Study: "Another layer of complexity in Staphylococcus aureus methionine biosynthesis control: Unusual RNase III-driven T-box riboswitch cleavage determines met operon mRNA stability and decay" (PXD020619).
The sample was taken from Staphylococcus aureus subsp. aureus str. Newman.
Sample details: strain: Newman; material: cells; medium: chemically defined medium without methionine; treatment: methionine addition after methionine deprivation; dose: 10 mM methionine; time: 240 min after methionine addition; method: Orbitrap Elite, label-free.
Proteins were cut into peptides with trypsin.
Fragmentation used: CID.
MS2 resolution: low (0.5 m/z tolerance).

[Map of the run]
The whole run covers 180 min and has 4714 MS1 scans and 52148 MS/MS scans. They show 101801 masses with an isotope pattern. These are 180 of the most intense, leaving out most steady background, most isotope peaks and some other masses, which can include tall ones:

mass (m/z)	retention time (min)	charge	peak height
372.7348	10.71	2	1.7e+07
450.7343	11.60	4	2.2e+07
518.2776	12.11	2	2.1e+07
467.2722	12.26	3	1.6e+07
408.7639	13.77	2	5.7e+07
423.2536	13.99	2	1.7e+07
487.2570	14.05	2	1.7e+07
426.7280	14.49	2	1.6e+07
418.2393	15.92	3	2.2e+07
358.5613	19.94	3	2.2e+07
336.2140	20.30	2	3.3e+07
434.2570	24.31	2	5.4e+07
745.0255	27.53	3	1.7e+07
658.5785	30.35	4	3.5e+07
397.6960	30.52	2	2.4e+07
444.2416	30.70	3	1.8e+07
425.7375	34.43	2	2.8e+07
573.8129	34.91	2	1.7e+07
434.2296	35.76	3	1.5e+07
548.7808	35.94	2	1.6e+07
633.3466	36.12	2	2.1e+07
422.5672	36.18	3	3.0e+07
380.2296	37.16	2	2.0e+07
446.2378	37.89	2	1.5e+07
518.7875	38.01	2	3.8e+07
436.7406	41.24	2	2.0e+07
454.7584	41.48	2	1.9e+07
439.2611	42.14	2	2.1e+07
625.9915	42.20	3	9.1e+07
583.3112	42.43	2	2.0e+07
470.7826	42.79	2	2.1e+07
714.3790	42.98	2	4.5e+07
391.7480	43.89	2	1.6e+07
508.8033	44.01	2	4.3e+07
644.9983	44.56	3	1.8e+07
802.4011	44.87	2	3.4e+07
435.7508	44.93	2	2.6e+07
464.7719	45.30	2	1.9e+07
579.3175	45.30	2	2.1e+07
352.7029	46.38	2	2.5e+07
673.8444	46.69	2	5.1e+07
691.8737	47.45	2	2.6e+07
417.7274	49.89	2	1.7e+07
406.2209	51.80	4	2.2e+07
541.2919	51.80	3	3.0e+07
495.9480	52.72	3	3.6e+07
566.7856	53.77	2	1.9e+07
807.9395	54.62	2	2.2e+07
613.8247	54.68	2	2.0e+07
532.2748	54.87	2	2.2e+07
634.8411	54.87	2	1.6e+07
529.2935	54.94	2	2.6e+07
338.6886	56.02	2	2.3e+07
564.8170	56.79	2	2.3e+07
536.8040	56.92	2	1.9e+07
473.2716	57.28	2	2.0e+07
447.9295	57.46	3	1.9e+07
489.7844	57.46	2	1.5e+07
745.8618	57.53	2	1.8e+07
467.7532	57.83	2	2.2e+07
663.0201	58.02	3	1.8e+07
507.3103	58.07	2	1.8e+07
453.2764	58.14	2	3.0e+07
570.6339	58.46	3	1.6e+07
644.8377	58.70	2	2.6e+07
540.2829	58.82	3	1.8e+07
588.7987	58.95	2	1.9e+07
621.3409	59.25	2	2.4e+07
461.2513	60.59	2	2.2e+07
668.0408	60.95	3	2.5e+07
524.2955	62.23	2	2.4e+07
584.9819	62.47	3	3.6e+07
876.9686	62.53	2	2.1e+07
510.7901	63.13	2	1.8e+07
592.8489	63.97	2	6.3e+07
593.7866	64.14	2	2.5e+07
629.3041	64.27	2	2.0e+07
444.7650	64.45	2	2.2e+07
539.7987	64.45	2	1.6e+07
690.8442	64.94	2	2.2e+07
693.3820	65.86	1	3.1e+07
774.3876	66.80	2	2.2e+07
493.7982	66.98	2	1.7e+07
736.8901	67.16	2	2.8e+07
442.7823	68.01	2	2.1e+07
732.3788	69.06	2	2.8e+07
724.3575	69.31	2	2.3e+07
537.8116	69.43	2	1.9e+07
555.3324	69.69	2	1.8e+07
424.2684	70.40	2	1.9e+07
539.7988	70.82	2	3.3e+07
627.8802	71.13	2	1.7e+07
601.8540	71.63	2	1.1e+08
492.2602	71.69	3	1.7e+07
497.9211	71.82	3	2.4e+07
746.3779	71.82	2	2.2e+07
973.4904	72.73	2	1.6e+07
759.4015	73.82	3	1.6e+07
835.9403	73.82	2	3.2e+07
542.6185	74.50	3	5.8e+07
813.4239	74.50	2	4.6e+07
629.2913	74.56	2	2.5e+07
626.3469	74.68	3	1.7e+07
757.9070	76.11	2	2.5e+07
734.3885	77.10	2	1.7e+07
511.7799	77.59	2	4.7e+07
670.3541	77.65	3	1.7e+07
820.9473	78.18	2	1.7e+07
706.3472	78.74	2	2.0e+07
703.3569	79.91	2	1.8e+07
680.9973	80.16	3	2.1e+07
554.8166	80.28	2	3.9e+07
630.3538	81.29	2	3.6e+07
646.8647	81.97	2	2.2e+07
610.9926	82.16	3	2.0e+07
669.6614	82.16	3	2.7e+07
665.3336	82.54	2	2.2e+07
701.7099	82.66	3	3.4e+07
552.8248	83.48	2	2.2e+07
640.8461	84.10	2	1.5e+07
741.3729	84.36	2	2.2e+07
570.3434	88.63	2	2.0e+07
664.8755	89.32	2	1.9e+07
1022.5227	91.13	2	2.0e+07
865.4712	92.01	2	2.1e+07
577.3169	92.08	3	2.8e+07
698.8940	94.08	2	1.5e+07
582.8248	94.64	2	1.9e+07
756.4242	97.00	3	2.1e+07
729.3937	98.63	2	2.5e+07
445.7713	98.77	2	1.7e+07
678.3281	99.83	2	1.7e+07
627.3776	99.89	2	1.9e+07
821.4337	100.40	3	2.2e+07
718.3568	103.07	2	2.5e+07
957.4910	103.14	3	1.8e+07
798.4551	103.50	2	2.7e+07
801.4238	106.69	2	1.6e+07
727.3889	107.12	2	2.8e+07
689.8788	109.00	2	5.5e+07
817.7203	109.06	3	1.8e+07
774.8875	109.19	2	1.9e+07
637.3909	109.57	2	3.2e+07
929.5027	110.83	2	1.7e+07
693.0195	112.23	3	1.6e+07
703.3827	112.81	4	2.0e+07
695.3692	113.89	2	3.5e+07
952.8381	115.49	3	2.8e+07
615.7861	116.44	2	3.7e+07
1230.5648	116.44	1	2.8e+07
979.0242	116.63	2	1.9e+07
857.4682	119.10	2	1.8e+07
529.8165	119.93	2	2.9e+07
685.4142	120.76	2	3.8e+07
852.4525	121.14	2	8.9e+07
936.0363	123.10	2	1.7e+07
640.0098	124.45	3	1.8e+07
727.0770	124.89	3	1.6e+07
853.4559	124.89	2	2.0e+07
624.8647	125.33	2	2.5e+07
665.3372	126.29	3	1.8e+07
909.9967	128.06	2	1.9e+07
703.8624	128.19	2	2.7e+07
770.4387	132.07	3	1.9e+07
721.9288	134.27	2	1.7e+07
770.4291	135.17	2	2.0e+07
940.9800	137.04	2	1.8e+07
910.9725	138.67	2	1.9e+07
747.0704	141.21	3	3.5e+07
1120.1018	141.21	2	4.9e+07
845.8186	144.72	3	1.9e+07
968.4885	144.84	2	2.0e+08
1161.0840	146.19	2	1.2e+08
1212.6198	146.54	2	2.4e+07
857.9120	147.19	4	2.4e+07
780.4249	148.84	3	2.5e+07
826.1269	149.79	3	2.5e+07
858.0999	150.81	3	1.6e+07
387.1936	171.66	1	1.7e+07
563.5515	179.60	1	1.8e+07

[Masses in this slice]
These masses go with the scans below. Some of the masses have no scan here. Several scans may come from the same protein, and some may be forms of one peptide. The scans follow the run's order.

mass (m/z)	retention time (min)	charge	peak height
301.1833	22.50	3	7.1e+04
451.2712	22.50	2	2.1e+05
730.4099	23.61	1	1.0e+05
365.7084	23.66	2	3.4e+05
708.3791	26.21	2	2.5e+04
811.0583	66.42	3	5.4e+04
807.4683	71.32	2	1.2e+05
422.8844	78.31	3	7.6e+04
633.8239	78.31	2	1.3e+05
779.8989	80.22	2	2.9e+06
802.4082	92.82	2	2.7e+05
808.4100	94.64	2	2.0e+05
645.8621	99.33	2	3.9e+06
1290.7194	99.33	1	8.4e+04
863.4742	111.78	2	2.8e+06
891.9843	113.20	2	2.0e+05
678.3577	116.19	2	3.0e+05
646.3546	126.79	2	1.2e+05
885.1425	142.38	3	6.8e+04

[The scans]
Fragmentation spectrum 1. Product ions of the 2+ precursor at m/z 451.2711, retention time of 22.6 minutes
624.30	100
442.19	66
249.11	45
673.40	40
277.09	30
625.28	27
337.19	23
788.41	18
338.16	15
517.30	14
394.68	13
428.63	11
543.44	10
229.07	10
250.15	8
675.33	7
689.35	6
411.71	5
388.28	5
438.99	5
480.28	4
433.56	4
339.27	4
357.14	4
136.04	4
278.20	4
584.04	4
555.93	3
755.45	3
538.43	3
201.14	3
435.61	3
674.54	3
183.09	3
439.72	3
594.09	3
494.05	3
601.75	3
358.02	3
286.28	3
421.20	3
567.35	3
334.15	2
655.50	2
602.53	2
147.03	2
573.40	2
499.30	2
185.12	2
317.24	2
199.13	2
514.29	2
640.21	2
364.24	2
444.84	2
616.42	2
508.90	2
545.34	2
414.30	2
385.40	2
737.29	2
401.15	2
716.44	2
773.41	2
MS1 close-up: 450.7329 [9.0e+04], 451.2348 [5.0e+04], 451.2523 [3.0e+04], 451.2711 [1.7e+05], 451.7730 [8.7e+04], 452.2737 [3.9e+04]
Peak identities: 147.03 -> y1 | 388.28 -> y3 | 517.30 -> y4 | 616.42 -> y5 | 673.40 -> y6 | 337.19 -> y6++ | 788.41 -> y7 | 394.68 -> y7++ | 229.07 -> b2 | 514.29 -> b5 | 755.45 -> b7 | 499.30 -> y4-H2O | 201.14 -> a2 | 357.14 -> a4 | 442.19 -> parent-H2O++ | 674.54 -> y6 isotope
Plausible peptides:
1. IDGVEIKK, 99%
Protein: Uncharacterized protein SAV1226 (SAV1226, Q99UP2)

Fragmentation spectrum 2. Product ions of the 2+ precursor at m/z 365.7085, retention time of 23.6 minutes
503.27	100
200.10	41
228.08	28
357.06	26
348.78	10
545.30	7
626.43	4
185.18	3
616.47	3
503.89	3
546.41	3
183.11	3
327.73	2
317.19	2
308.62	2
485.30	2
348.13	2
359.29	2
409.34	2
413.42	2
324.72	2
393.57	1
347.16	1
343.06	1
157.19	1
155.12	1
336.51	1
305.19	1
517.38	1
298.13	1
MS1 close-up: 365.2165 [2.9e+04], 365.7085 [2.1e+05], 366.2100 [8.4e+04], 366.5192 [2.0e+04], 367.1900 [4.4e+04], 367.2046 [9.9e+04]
Peak identities: 317.19 -> y3 | 503.27 -> y5 | 616.47 -> y6 | 228.08 -> b2 | 200.10 -> a2
Plausible peptides:
1. NIGELGK, 85%
Protein: Uncharacterized protein SAV1226 (SAV1226, Q99UP2)

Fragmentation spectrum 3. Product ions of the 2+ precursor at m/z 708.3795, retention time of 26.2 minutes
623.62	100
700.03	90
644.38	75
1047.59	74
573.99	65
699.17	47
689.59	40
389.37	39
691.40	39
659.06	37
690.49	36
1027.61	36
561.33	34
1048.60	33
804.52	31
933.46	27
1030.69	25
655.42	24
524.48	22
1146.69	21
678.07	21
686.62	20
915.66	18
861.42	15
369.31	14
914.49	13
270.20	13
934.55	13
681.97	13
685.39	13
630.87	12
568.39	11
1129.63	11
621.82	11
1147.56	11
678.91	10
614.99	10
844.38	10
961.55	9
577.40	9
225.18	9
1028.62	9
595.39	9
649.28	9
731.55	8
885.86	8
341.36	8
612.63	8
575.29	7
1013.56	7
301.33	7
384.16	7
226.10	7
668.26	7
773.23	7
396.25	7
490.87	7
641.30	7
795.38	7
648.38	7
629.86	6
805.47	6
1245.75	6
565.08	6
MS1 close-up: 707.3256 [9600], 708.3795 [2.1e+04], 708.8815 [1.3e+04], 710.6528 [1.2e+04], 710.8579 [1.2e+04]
Peak identities: 389.37 -> y3 | 561.33 -> y5 | 689.59 -> y6 | 804.52 -> y7 | 933.46 -> y8 | 1047.59 -> y9 | 524.48 -> y9++ | 1146.69 -> y10 | 573.99 -> y10++ | 1245.75 -> y11 | 623.62 -> y11++ | 659.06 -> y12++ | 270.20 -> b3 | 369.31 -> b4 | 1027.61 -> b10 | 1129.63 -> y10-NH3 | 595.39 -> b6-NH3 | 341.36 -> a4 | 699.17 -> parent-H2O++ | 805.47 -> y7 isotope | 934.55 -> y8 isotope | 1028.62 -> b10 isotope | 1048.60 -> y9 isotope | 1147.56 -> y10 isotope
Plausible peptides:
1. VAVVNEDKGDTIR, 99%
Protein: ABC-2 type transporter transmembrane domain-containing protein (NWMN_2542, A0A0H3KAU4)

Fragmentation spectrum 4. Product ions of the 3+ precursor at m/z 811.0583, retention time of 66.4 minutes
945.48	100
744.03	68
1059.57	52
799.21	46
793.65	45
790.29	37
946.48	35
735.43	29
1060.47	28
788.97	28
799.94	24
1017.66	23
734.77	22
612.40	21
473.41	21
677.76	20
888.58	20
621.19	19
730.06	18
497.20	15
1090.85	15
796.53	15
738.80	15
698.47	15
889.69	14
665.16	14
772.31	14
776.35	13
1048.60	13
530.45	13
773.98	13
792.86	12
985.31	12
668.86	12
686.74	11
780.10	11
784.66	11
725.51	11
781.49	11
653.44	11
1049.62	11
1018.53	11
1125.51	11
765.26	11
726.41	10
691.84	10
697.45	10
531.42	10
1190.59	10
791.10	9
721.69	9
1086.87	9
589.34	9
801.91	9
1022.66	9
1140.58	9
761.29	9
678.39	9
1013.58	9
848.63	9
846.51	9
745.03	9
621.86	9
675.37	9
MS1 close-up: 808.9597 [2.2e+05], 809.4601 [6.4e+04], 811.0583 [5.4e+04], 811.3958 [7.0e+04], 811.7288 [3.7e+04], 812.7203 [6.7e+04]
Peak identities: 761.29 -> y6 | 848.63 -> y7 | 945.48 -> y8 | 1059.57 -> y9 | 1190.59 -> y10 | 698.47 -> b7 | 1140.58 -> b12 | 744.03 -> b15++ | 738.80 -> y13++ or y21+++ | 946.48 -> y8 isotope | 1060.47 -> y9 isotope
Plausible peptides:
1. SMGATHIISGGQTMNPSTED(+57.02)IVK, 25%
2. SMGATHIISGGQTMNPSTE(+57.02)DIVK, 10%
3. SMGATHIISGGQTMNPSTEDIVK(+57.02), 5%
Protein: Uncharacterized protein SAV1226 (SAV1226, Q99UP2), if the peptide is right

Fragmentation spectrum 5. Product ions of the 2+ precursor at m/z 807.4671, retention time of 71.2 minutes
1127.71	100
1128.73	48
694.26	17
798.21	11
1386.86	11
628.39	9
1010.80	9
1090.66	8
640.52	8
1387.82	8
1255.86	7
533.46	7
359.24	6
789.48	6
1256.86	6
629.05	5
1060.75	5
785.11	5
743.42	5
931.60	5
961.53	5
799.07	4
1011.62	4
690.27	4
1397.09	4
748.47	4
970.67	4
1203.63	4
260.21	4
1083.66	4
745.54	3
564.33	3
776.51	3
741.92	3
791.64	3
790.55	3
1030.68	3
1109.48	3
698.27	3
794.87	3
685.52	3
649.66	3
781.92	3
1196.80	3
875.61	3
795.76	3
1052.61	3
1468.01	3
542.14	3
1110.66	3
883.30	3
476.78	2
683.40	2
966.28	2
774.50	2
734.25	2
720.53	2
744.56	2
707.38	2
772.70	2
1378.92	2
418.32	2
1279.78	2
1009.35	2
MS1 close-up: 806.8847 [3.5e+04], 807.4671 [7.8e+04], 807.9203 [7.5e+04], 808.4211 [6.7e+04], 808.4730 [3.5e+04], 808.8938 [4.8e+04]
Peak identities: 418.32 -> y4 | 745.54 -> y7 | 931.60 -> y9 | 1030.68 -> y10 | 1127.71 -> y11 | 1255.86 -> y12 | 628.39 -> y12++ | 1386.86 -> y13 | 694.26 -> y13++ | 359.24 -> b3 | 683.40 -> b6 | 970.67 -> b9 | 1083.66 -> b10 | 1196.80 -> b11 | 1279.78 -> b12-H2O | 1378.92 -> b13-H2O | 798.21 -> parent-H2O++ | 1128.73 -> y11 isotope | 1256.86 -> y12 isotope | 1387.82 -> y13 isotope
Plausible peptides:
1. (+57.02)-AVMKPVEGTILTVAK, 85%
Protein: Uncharacterized protein SAV1226 (SAV1226, Q99UP2)

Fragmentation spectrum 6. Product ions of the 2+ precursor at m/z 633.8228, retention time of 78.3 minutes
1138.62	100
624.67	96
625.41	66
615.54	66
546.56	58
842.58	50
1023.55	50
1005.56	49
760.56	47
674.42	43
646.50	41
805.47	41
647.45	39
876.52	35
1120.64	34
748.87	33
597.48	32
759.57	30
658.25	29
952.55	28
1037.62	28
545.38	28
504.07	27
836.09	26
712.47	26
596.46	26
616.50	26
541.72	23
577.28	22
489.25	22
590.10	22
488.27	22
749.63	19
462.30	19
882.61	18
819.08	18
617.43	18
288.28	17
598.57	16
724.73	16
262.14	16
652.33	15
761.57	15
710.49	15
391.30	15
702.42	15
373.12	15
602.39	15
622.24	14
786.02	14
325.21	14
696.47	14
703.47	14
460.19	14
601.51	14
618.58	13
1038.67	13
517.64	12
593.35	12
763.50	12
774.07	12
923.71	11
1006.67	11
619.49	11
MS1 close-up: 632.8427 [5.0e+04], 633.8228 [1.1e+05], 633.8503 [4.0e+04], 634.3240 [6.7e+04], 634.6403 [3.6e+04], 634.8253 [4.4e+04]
Peak identities: 262.14 -> y2 | 391.30 -> y3 | 617.43 -> y5 | 674.42 -> y6 | 805.47 -> y7 | 952.55 -> y8 | 1023.55 -> y9 | 1138.62 -> y10 | 462.30 -> b4 | 593.35 -> b5 | 763.50 -> b7 | 876.52 -> b8 | 1005.56 -> b9 | 1120.64 -> b10 | 624.67 -> parent-H2O++ | 1006.67 -> b9 isotope
Plausible peptides:
1. KDAFMGLIEDK, 99%
Protein: Uncharacterized protein SAV1226 (SAV1226, Q99UP2)

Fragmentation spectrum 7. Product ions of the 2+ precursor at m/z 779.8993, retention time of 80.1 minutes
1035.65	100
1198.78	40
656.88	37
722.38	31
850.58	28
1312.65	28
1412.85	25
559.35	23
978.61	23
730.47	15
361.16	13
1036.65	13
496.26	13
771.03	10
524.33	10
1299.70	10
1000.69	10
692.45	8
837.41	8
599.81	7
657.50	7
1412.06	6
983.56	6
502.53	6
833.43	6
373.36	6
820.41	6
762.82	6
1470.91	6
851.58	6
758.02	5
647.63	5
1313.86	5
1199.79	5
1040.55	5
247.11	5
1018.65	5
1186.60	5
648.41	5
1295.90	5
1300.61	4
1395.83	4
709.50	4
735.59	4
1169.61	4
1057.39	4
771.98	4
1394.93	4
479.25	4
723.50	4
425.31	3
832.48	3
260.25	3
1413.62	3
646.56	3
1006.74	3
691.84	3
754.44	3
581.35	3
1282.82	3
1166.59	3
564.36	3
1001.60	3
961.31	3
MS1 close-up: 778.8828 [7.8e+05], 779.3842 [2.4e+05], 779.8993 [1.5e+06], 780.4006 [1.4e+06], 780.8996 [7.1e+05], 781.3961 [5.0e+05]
Peak identities: 260.25 -> y2 | 373.36 -> y3 | 502.53 -> y4 | 559.35 -> y5 | 722.38 -> y6 | 850.58 -> y7 | 978.61 -> y8 | 1035.65 -> y9 | 1198.78 -> y10 | 1312.65 -> y11 | 656.88 -> y11++ | 730.47 -> y12++ | 247.11 -> b2 | 361.16 -> b3 | 524.33 -> b4 | 581.35 -> b5 | 709.50 -> b6 | 837.41 -> b7 | 1000.69 -> b8 | 1057.39 -> b9 | 1186.60 -> b10 | 1299.70 -> b11 | 1412.85 -> b12 | 832.48 -> y7-H2O | 833.43 -> y7-NH3 | 1018.65 -> y9-NH3 | 564.36 -> b5-NH3 | 692.45 -> b6-NH3 | 820.41 -> b7-NH3 | 983.56 -> b8-NH3 | 1040.55 -> b9-NH3 | 1169.61 -> b10-NH3 | 1395.83 -> b12-NH3 | 496.26 -> a4 | 771.03 -> parent-H2O++ | 723.50 -> y6 isotope | 851.58 -> y7 isotope | 1001.60 -> b8 isotope | 1036.65 -> y9 isotope | 1199.79 -> y10 isotope | 1300.61 -> b11 isotope
Plausible peptides:
1. VFNYGQQYGELIK, 99%
Protein: Uncharacterized protein SAV1226 (SAV1226, Q99UP2)

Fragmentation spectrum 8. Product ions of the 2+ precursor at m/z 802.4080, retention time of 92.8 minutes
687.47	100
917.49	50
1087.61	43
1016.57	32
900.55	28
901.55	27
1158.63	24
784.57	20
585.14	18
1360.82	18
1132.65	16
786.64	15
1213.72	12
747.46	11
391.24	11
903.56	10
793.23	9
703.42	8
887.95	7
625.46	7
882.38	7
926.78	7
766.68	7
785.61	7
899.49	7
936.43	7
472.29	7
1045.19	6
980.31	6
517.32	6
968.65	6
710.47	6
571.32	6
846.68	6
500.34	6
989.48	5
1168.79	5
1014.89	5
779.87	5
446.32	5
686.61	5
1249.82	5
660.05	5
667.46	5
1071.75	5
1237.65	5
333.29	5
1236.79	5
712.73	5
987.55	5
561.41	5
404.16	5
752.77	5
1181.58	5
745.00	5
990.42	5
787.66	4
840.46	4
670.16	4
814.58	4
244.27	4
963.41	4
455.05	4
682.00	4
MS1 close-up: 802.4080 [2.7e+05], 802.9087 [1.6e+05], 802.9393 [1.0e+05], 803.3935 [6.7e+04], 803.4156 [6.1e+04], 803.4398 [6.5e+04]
Peak identities: 244.27 -> y2 | 391.24 -> y3 | 687.47 -> y6 | 786.64 -> y7 | 901.55 -> y8 | 1016.57 -> y9 | 1087.61 -> y10 | 1158.63 -> y11 | 710.47 -> y13++ | 446.32 -> b4 | 517.32 -> b5 | 703.42 -> b7 | 917.49 -> b9 | 1213.72 -> b12 | 1360.82 -> b13 | 500.34 -> b5-NH3 | 571.32 -> b6-NH3 | 899.49 -> b9-H2O | 900.55 -> b9-NH3 | 793.23 -> parent-H2O++ | 787.66 -> y7 isotope
Plausible peptides:
1. ALNFAADDVPAQFPK, 99%
Protein: ABC-2 type transporter transmembrane domain-containing protein (NWMN_2542, A0A0H3KAU4)

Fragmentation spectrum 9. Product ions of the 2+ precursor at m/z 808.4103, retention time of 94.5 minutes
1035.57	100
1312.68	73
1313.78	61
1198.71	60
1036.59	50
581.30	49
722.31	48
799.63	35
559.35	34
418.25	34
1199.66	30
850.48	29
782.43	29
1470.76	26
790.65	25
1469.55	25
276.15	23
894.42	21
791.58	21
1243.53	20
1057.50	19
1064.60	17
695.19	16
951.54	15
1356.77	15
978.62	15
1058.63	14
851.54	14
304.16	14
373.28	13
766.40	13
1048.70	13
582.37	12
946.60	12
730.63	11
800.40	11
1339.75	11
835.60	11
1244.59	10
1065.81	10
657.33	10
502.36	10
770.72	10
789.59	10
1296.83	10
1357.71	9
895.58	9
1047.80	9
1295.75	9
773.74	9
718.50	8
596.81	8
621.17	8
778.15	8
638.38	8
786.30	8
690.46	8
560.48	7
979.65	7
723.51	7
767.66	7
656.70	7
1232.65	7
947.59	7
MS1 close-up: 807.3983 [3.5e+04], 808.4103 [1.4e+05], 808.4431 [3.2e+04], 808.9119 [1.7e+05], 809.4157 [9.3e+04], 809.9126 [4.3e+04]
Compared with scan 7, the neutral mass is about 57.02 Da heavier. Shared peaks include scan 7's y6, y7, y8, y9, y10, y11, y11++ and y12++. Moved by the same mass: scan 7's b2 to 304.16, b3 to 418.25, b4 to 581.30, b5 to 638.38, b6 to 766.40.
Peak identities: 373.28 -> y3 | 502.36 -> y4 | 559.35 -> y5 | 722.31 -> y6 | 850.48 -> y7 | 978.62 -> y8 | 1035.57 -> y9 | 1198.71 -> y10 | 1312.68 -> y11 | 656.70 -> y11++ | 730.63 -> y12++ | 304.16 -> b2 | 418.25 -> b3 | 581.30 -> b4 | 638.38 -> b5 | 766.40 -> b6 | 894.42 -> b7 | 1057.50 -> b8 | 1243.53 -> b10 | 1356.77 -> b11 | 276.15 -> a2 | 799.63 -> parent-H2O++ | 560.48 -> y5 isotope | 582.37 -> b4 isotope | 851.54 -> y7 isotope | 895.58 -> b7 isotope | 979.65 -> y8 isotope | 1036.59 -> y9 isotope | 1058.63 -> b8 isotope | 1199.66 -> y10 isotope | 1244.59 -> b10 isotope | 1313.78 -> y11 isotope | 1357.71 -> b11 isotope
Plausible peptides:
1. (+57.02)-VFNYGQQYGELIK, 90%
Protein: Uncharacterized protein SAV1226 (SAV1226, Q99UP2)

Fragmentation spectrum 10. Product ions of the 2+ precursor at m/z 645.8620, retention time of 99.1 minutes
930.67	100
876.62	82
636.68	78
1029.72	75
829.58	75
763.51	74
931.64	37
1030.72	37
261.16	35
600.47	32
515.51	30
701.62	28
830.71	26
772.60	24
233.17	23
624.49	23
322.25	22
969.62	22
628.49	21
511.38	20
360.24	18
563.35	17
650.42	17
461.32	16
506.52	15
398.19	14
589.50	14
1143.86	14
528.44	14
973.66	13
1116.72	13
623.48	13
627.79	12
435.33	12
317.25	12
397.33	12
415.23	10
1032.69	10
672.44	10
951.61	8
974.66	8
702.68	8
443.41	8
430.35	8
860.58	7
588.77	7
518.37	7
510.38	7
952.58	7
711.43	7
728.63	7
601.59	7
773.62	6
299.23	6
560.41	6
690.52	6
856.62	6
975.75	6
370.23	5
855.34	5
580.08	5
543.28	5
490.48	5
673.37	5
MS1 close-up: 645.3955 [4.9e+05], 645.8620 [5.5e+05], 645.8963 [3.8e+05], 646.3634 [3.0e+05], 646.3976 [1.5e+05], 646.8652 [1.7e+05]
Peak identities: 322.25 -> y2 | 435.33 -> y3 | 563.35 -> y4 | 650.42 -> y5 | 763.51 -> y6 | 876.62 -> y7 | 1032.69 -> y9 | 560.41 -> y10++ | 415.23 -> b5 | 528.44 -> b6 | 856.62 -> b9 | 969.62 -> b10 | 1116.72 -> b11 | 299.23 -> b4-NH3 | 397.33 -> b5-H2O | 398.19 -> b5-NH3 | 510.38 -> b6-H2O | 511.38 -> b6-NH3 | 623.48 -> b7-H2O | 624.49 -> b7-NH3 | 711.43 -> b8-NH3 | 951.61 -> b10-H2O | 636.68 -> parent-H2O++
Plausible peptides:
1. GNSGVILSQLFR, 98%
Protein: Uncharacterized protein SAV1226 (SAV1226, Q99UP2)

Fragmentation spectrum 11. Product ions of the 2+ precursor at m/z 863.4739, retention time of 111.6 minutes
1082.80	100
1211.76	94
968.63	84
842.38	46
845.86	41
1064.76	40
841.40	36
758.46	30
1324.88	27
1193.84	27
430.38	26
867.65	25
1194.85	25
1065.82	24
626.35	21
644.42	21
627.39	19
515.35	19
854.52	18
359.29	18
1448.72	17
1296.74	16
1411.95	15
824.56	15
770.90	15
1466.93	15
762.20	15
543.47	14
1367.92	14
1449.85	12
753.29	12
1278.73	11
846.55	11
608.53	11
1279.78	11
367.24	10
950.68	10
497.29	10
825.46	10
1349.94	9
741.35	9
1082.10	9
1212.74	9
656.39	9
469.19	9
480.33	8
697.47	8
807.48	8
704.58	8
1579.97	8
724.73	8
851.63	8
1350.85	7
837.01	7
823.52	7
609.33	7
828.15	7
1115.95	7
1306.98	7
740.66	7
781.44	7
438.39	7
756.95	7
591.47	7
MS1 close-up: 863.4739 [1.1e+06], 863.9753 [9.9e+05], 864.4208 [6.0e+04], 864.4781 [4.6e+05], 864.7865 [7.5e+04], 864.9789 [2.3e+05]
Peak identities: 359.29 -> y3 | 430.38 -> y4 | 543.47 -> y5 | 867.65 -> y8 | 968.63 -> y9 | 1082.80 -> y10 | 1211.76 -> y11 | 1324.88 -> y12 | 1411.95 -> y13 | 828.15 -> y15++ | 515.35 -> b5 | 644.42 -> b6 | 758.46 -> b7 | 1296.74 -> b12 | 1367.92 -> b13 | 1466.93 -> b14 | 1579.97 -> b15 | 950.68 -> y9-H2O | 1064.76 -> y10-H2O | 1193.84 -> y11-H2O | 1306.98 -> y12-H2O | 762.20 -> y14-H2O++ | 497.29 -> b5-H2O | 626.35 -> b6-H2O | 741.35 -> b7-NH3 | 841.40 -> b8-H2O | 842.38 -> b8-NH3 | 1278.73 -> b12-H2O | 854.52 -> parent-H2O++ | 1065.82 -> y10-H2O isotope | 1194.85 -> y11-H2O isotope | 1212.74 -> y11 isotope | 1279.78 -> b12-H2O isotope
Plausible peptides:
1. ANESLENTPNLLAVLK, 99%
Protein: Uncharacterized protein SAV1226 (SAV1226, Q99UP2)

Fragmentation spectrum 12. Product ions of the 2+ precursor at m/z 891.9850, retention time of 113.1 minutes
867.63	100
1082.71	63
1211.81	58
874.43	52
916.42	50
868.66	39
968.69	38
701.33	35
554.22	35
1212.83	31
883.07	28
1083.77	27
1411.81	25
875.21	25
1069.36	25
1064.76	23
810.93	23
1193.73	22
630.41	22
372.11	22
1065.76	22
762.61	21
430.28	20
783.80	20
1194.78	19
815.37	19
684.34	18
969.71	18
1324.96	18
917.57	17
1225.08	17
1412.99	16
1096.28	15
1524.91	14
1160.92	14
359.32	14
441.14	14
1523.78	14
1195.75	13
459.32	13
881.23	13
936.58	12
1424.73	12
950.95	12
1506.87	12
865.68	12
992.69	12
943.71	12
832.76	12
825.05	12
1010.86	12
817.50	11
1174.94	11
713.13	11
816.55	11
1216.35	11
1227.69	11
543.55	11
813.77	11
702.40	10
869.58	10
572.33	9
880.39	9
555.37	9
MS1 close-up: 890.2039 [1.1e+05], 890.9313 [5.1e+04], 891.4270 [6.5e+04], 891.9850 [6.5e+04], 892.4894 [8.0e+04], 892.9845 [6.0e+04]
Relative to scan 11, this peptide measures about 57.02 Da heavier. Recurring here: that scan's y3, y4, y5, y8, y9, y10, y11 and y13. Moved by the same mass: that scan's b5 to 572.33, b6 to 701.33, b7 to 815.37, b13 to 1424.73, b14 to 1523.78.
Peak identities: 359.32 -> y3 | 430.28 -> y4 | 543.55 -> y5 | 867.63 -> y8 | 968.69 -> y9 | 1082.71 -> y10 | 1211.81 -> y11 | 1411.81 -> y13 | 372.11 -> b3 | 459.32 -> b4 | 572.33 -> b5 | 701.33 -> b6 | 815.37 -> b7 | 916.42 -> b8 | 1424.73 -> b13 | 1523.78 -> b14 | 1193.73 -> y11-H2O | 441.14 -> b4-H2O | 554.22 -> b5-H2O | 684.34 -> b6-NH3 | 883.07 -> parent-H2O++ | 555.37 -> b5-H2O isotope | 702.40 -> b6 isotope | 816.55 -> b7 isotope | 868.66 -> y8 isotope | 917.57 -> b8 isotope | 969.71 -> y9 isotope | 1083.77 -> y10 isotope | 1194.78 -> y11-H2O isotope | 1212.83 -> y11 isotope | 1412.99 -> y13 isotope | 1524.91 -> b14 isotope
Plausible peptides:
1. (+57.02)-ANESLENTPNLLAVLK, 70%
Protein: Uncharacterized protein SAV1226 (SAV1226, Q99UP2), if the peptide is right

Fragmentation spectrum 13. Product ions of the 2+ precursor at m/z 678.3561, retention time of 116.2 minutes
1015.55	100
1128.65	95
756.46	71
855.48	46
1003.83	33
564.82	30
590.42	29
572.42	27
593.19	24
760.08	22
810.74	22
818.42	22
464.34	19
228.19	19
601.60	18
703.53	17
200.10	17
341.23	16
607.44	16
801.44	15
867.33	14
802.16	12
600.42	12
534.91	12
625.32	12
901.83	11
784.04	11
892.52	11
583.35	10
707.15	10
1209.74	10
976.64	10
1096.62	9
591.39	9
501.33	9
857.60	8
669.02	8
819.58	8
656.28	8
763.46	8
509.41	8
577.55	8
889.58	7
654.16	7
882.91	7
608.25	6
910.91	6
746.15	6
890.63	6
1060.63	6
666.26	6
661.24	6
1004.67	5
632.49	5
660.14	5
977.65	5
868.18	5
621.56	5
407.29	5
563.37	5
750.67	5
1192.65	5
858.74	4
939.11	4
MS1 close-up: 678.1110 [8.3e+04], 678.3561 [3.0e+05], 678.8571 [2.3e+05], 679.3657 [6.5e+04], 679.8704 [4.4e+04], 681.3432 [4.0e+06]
Peak identities: 407.29 -> y3 | 464.34 -> y4 | 756.46 -> y6 | 855.48 -> y7 | 1015.55 -> y8 | 1128.65 -> y9 | 564.82 -> y9++ | 621.56 -> y10++ | 228.19 -> b2 | 341.23 -> b3 | 501.33 -> b4 | 600.42 -> b5 | 763.46 -> b6 | 892.52 -> b7 | 1096.62 -> b9 | 1209.74 -> b10 | 1192.65 -> b10-NH3 | 200.10 -> a2 | 572.42 -> a5
Plausible peptides:
1. (+57.02)-GLLC(+57.02)VYEGFLK, 80%
Protein: Uncharacterized protein SAV1226 (SAV1226, Q99UP2), if the peptide is right

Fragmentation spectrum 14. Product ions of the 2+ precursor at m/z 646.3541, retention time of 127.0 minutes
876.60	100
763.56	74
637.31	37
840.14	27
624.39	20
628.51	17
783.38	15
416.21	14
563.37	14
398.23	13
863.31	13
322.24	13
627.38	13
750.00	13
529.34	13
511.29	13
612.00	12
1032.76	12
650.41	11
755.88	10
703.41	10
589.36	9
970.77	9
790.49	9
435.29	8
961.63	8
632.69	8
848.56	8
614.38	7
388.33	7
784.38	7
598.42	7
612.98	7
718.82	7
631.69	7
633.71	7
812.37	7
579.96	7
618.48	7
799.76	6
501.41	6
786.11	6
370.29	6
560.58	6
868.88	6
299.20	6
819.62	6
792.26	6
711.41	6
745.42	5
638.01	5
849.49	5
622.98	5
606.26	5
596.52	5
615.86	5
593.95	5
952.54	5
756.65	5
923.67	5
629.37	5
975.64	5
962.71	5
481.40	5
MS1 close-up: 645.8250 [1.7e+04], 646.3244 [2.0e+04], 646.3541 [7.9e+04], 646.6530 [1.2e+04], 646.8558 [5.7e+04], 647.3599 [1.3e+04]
Compared with scan 10, the neutral mass is about 0.98 Da heavier. The peaks in common include scan 10's y2, y3, y4, y5, y6, y7 and y9.
Peak identities: 322.24 -> y2 | 435.29 -> y3 | 563.37 -> y4 | 650.41 -> y5 | 763.56 -> y6 | 876.60 -> y7 | 975.64 -> y8 | 1032.76 -> y9 | 416.21 -> b5 | 529.34 -> b6 | 745.42 -> y6-H2O | 299.20 -> b4-H2O | 398.23 -> b5-H2O | 511.29 -> b6-H2O | 624.39 -> b7-H2O | 711.41 -> b8-H2O | 952.54 -> b10-H2O | 388.33 -> a5 | 614.38 -> a7 | 637.31 -> parent-H2O++
Plausible peptides:
1. GN(+0.98)SGVILSQLFR, 95%
Protein: Uncharacterized protein SAV1226 (SAV1226, Q99UP2)

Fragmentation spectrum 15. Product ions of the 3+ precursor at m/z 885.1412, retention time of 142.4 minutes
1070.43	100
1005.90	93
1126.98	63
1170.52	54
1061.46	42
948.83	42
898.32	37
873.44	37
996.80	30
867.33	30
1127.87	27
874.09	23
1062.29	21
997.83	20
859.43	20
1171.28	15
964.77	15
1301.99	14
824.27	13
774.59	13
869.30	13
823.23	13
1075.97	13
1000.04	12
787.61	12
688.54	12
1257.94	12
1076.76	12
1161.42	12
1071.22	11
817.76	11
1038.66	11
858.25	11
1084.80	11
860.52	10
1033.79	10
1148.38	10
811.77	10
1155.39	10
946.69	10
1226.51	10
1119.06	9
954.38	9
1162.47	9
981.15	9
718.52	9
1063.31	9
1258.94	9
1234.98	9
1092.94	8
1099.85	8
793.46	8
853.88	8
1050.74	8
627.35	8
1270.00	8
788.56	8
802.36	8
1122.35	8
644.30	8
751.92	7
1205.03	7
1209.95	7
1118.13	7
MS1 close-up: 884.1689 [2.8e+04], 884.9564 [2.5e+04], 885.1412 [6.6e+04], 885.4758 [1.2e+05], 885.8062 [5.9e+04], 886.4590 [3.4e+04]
Peak identities: 718.52 -> y8 | 898.32 -> y18++ | 948.83 -> y19++ | 1005.90 -> y20++ | 1126.98 -> y22++ | 1170.52 -> y23++ | 1234.98 -> y24++ | 859.43 -> b8 | 627.35 -> b6-NH3 | 996.80 -> b19++ or y20-H2O++ | 1070.43 -> b10 or y21++ | 860.52 -> b8 isotope
Plausible peptides:
1. ANESLENTPNLLAVLKEVGVVDSGGK, 90%
Protein: Uncharacterized protein SAV1226 (SAV1226, Q99UP2)

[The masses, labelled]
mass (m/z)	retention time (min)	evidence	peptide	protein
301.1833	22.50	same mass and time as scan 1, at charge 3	IDGVEIKK	SAV1226
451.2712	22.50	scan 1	IDGVEIKK	SAV1226
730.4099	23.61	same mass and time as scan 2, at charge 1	NIGELGK	SAV1226
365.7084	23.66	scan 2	NIGELGK	SAV1226
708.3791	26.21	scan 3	VAVVNEDKGDTIR	ABC-2 type transporter transmembrane domain-containing protein (A0A0H3KAU4)
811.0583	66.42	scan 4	SMGATHIISGGQTMNPSTED(+57.02)IVK (only a guess)	SAV1226, if the peptide is right
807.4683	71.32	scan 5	(+57.02)-AVMKPVEGTILTVAK	SAV1226
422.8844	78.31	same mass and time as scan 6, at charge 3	KDAFMGLIEDK	SAV1226
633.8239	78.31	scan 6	KDAFMGLIEDK	SAV1226
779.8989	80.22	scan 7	VFNYGQQYGELIK	SAV1226
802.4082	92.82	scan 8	ALNFAADDVPAQFPK	ABC-2 type transporter transmembrane domain-containing protein (A0A0H3KAU4)
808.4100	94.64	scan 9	(+57.02)-VFNYGQQYGELIK	SAV1226
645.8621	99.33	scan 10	GNSGVILSQLFR	SAV1226
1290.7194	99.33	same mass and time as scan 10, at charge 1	GNSGVILSQLFR	SAV1226
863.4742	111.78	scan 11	ANESLENTPNLLAVLK	SAV1226
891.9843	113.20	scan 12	(+57.02)-ANESLENTPNLLAVLK (uncertain)	SAV1226, if the peptide is right
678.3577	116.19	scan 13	(+57.02)-GLLC(+57.02)VYEGFLK (uncertain)	SAV1226, if the peptide is right
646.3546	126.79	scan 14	GN(+0.98)SGVILSQLFR	SAV1226
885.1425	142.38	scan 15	ANESLENTPNLLAVLKEVGVVDSGGK	SAV1226

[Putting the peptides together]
- Scans 1, 2, 5, 6, 7, 9, 10, 11, 14 and 15: 8 peptides of Uncharacterized protein SAV1226 (SAV1226, Q99UP2). These scans cover residues 63-69, 81-92, 123-137, 164-189, 291-303 and 458-475 of its 548 residues. Scans 4, 12 and 13 may belong here too.
- Scans 3 and 8: 2 peptides of ABC-2 type transporter transmembrane domain-containing protein (NWMN_2542, A0A0H3KAU4). These scans cover residues 57-69 and 280-294 of its 995 residues.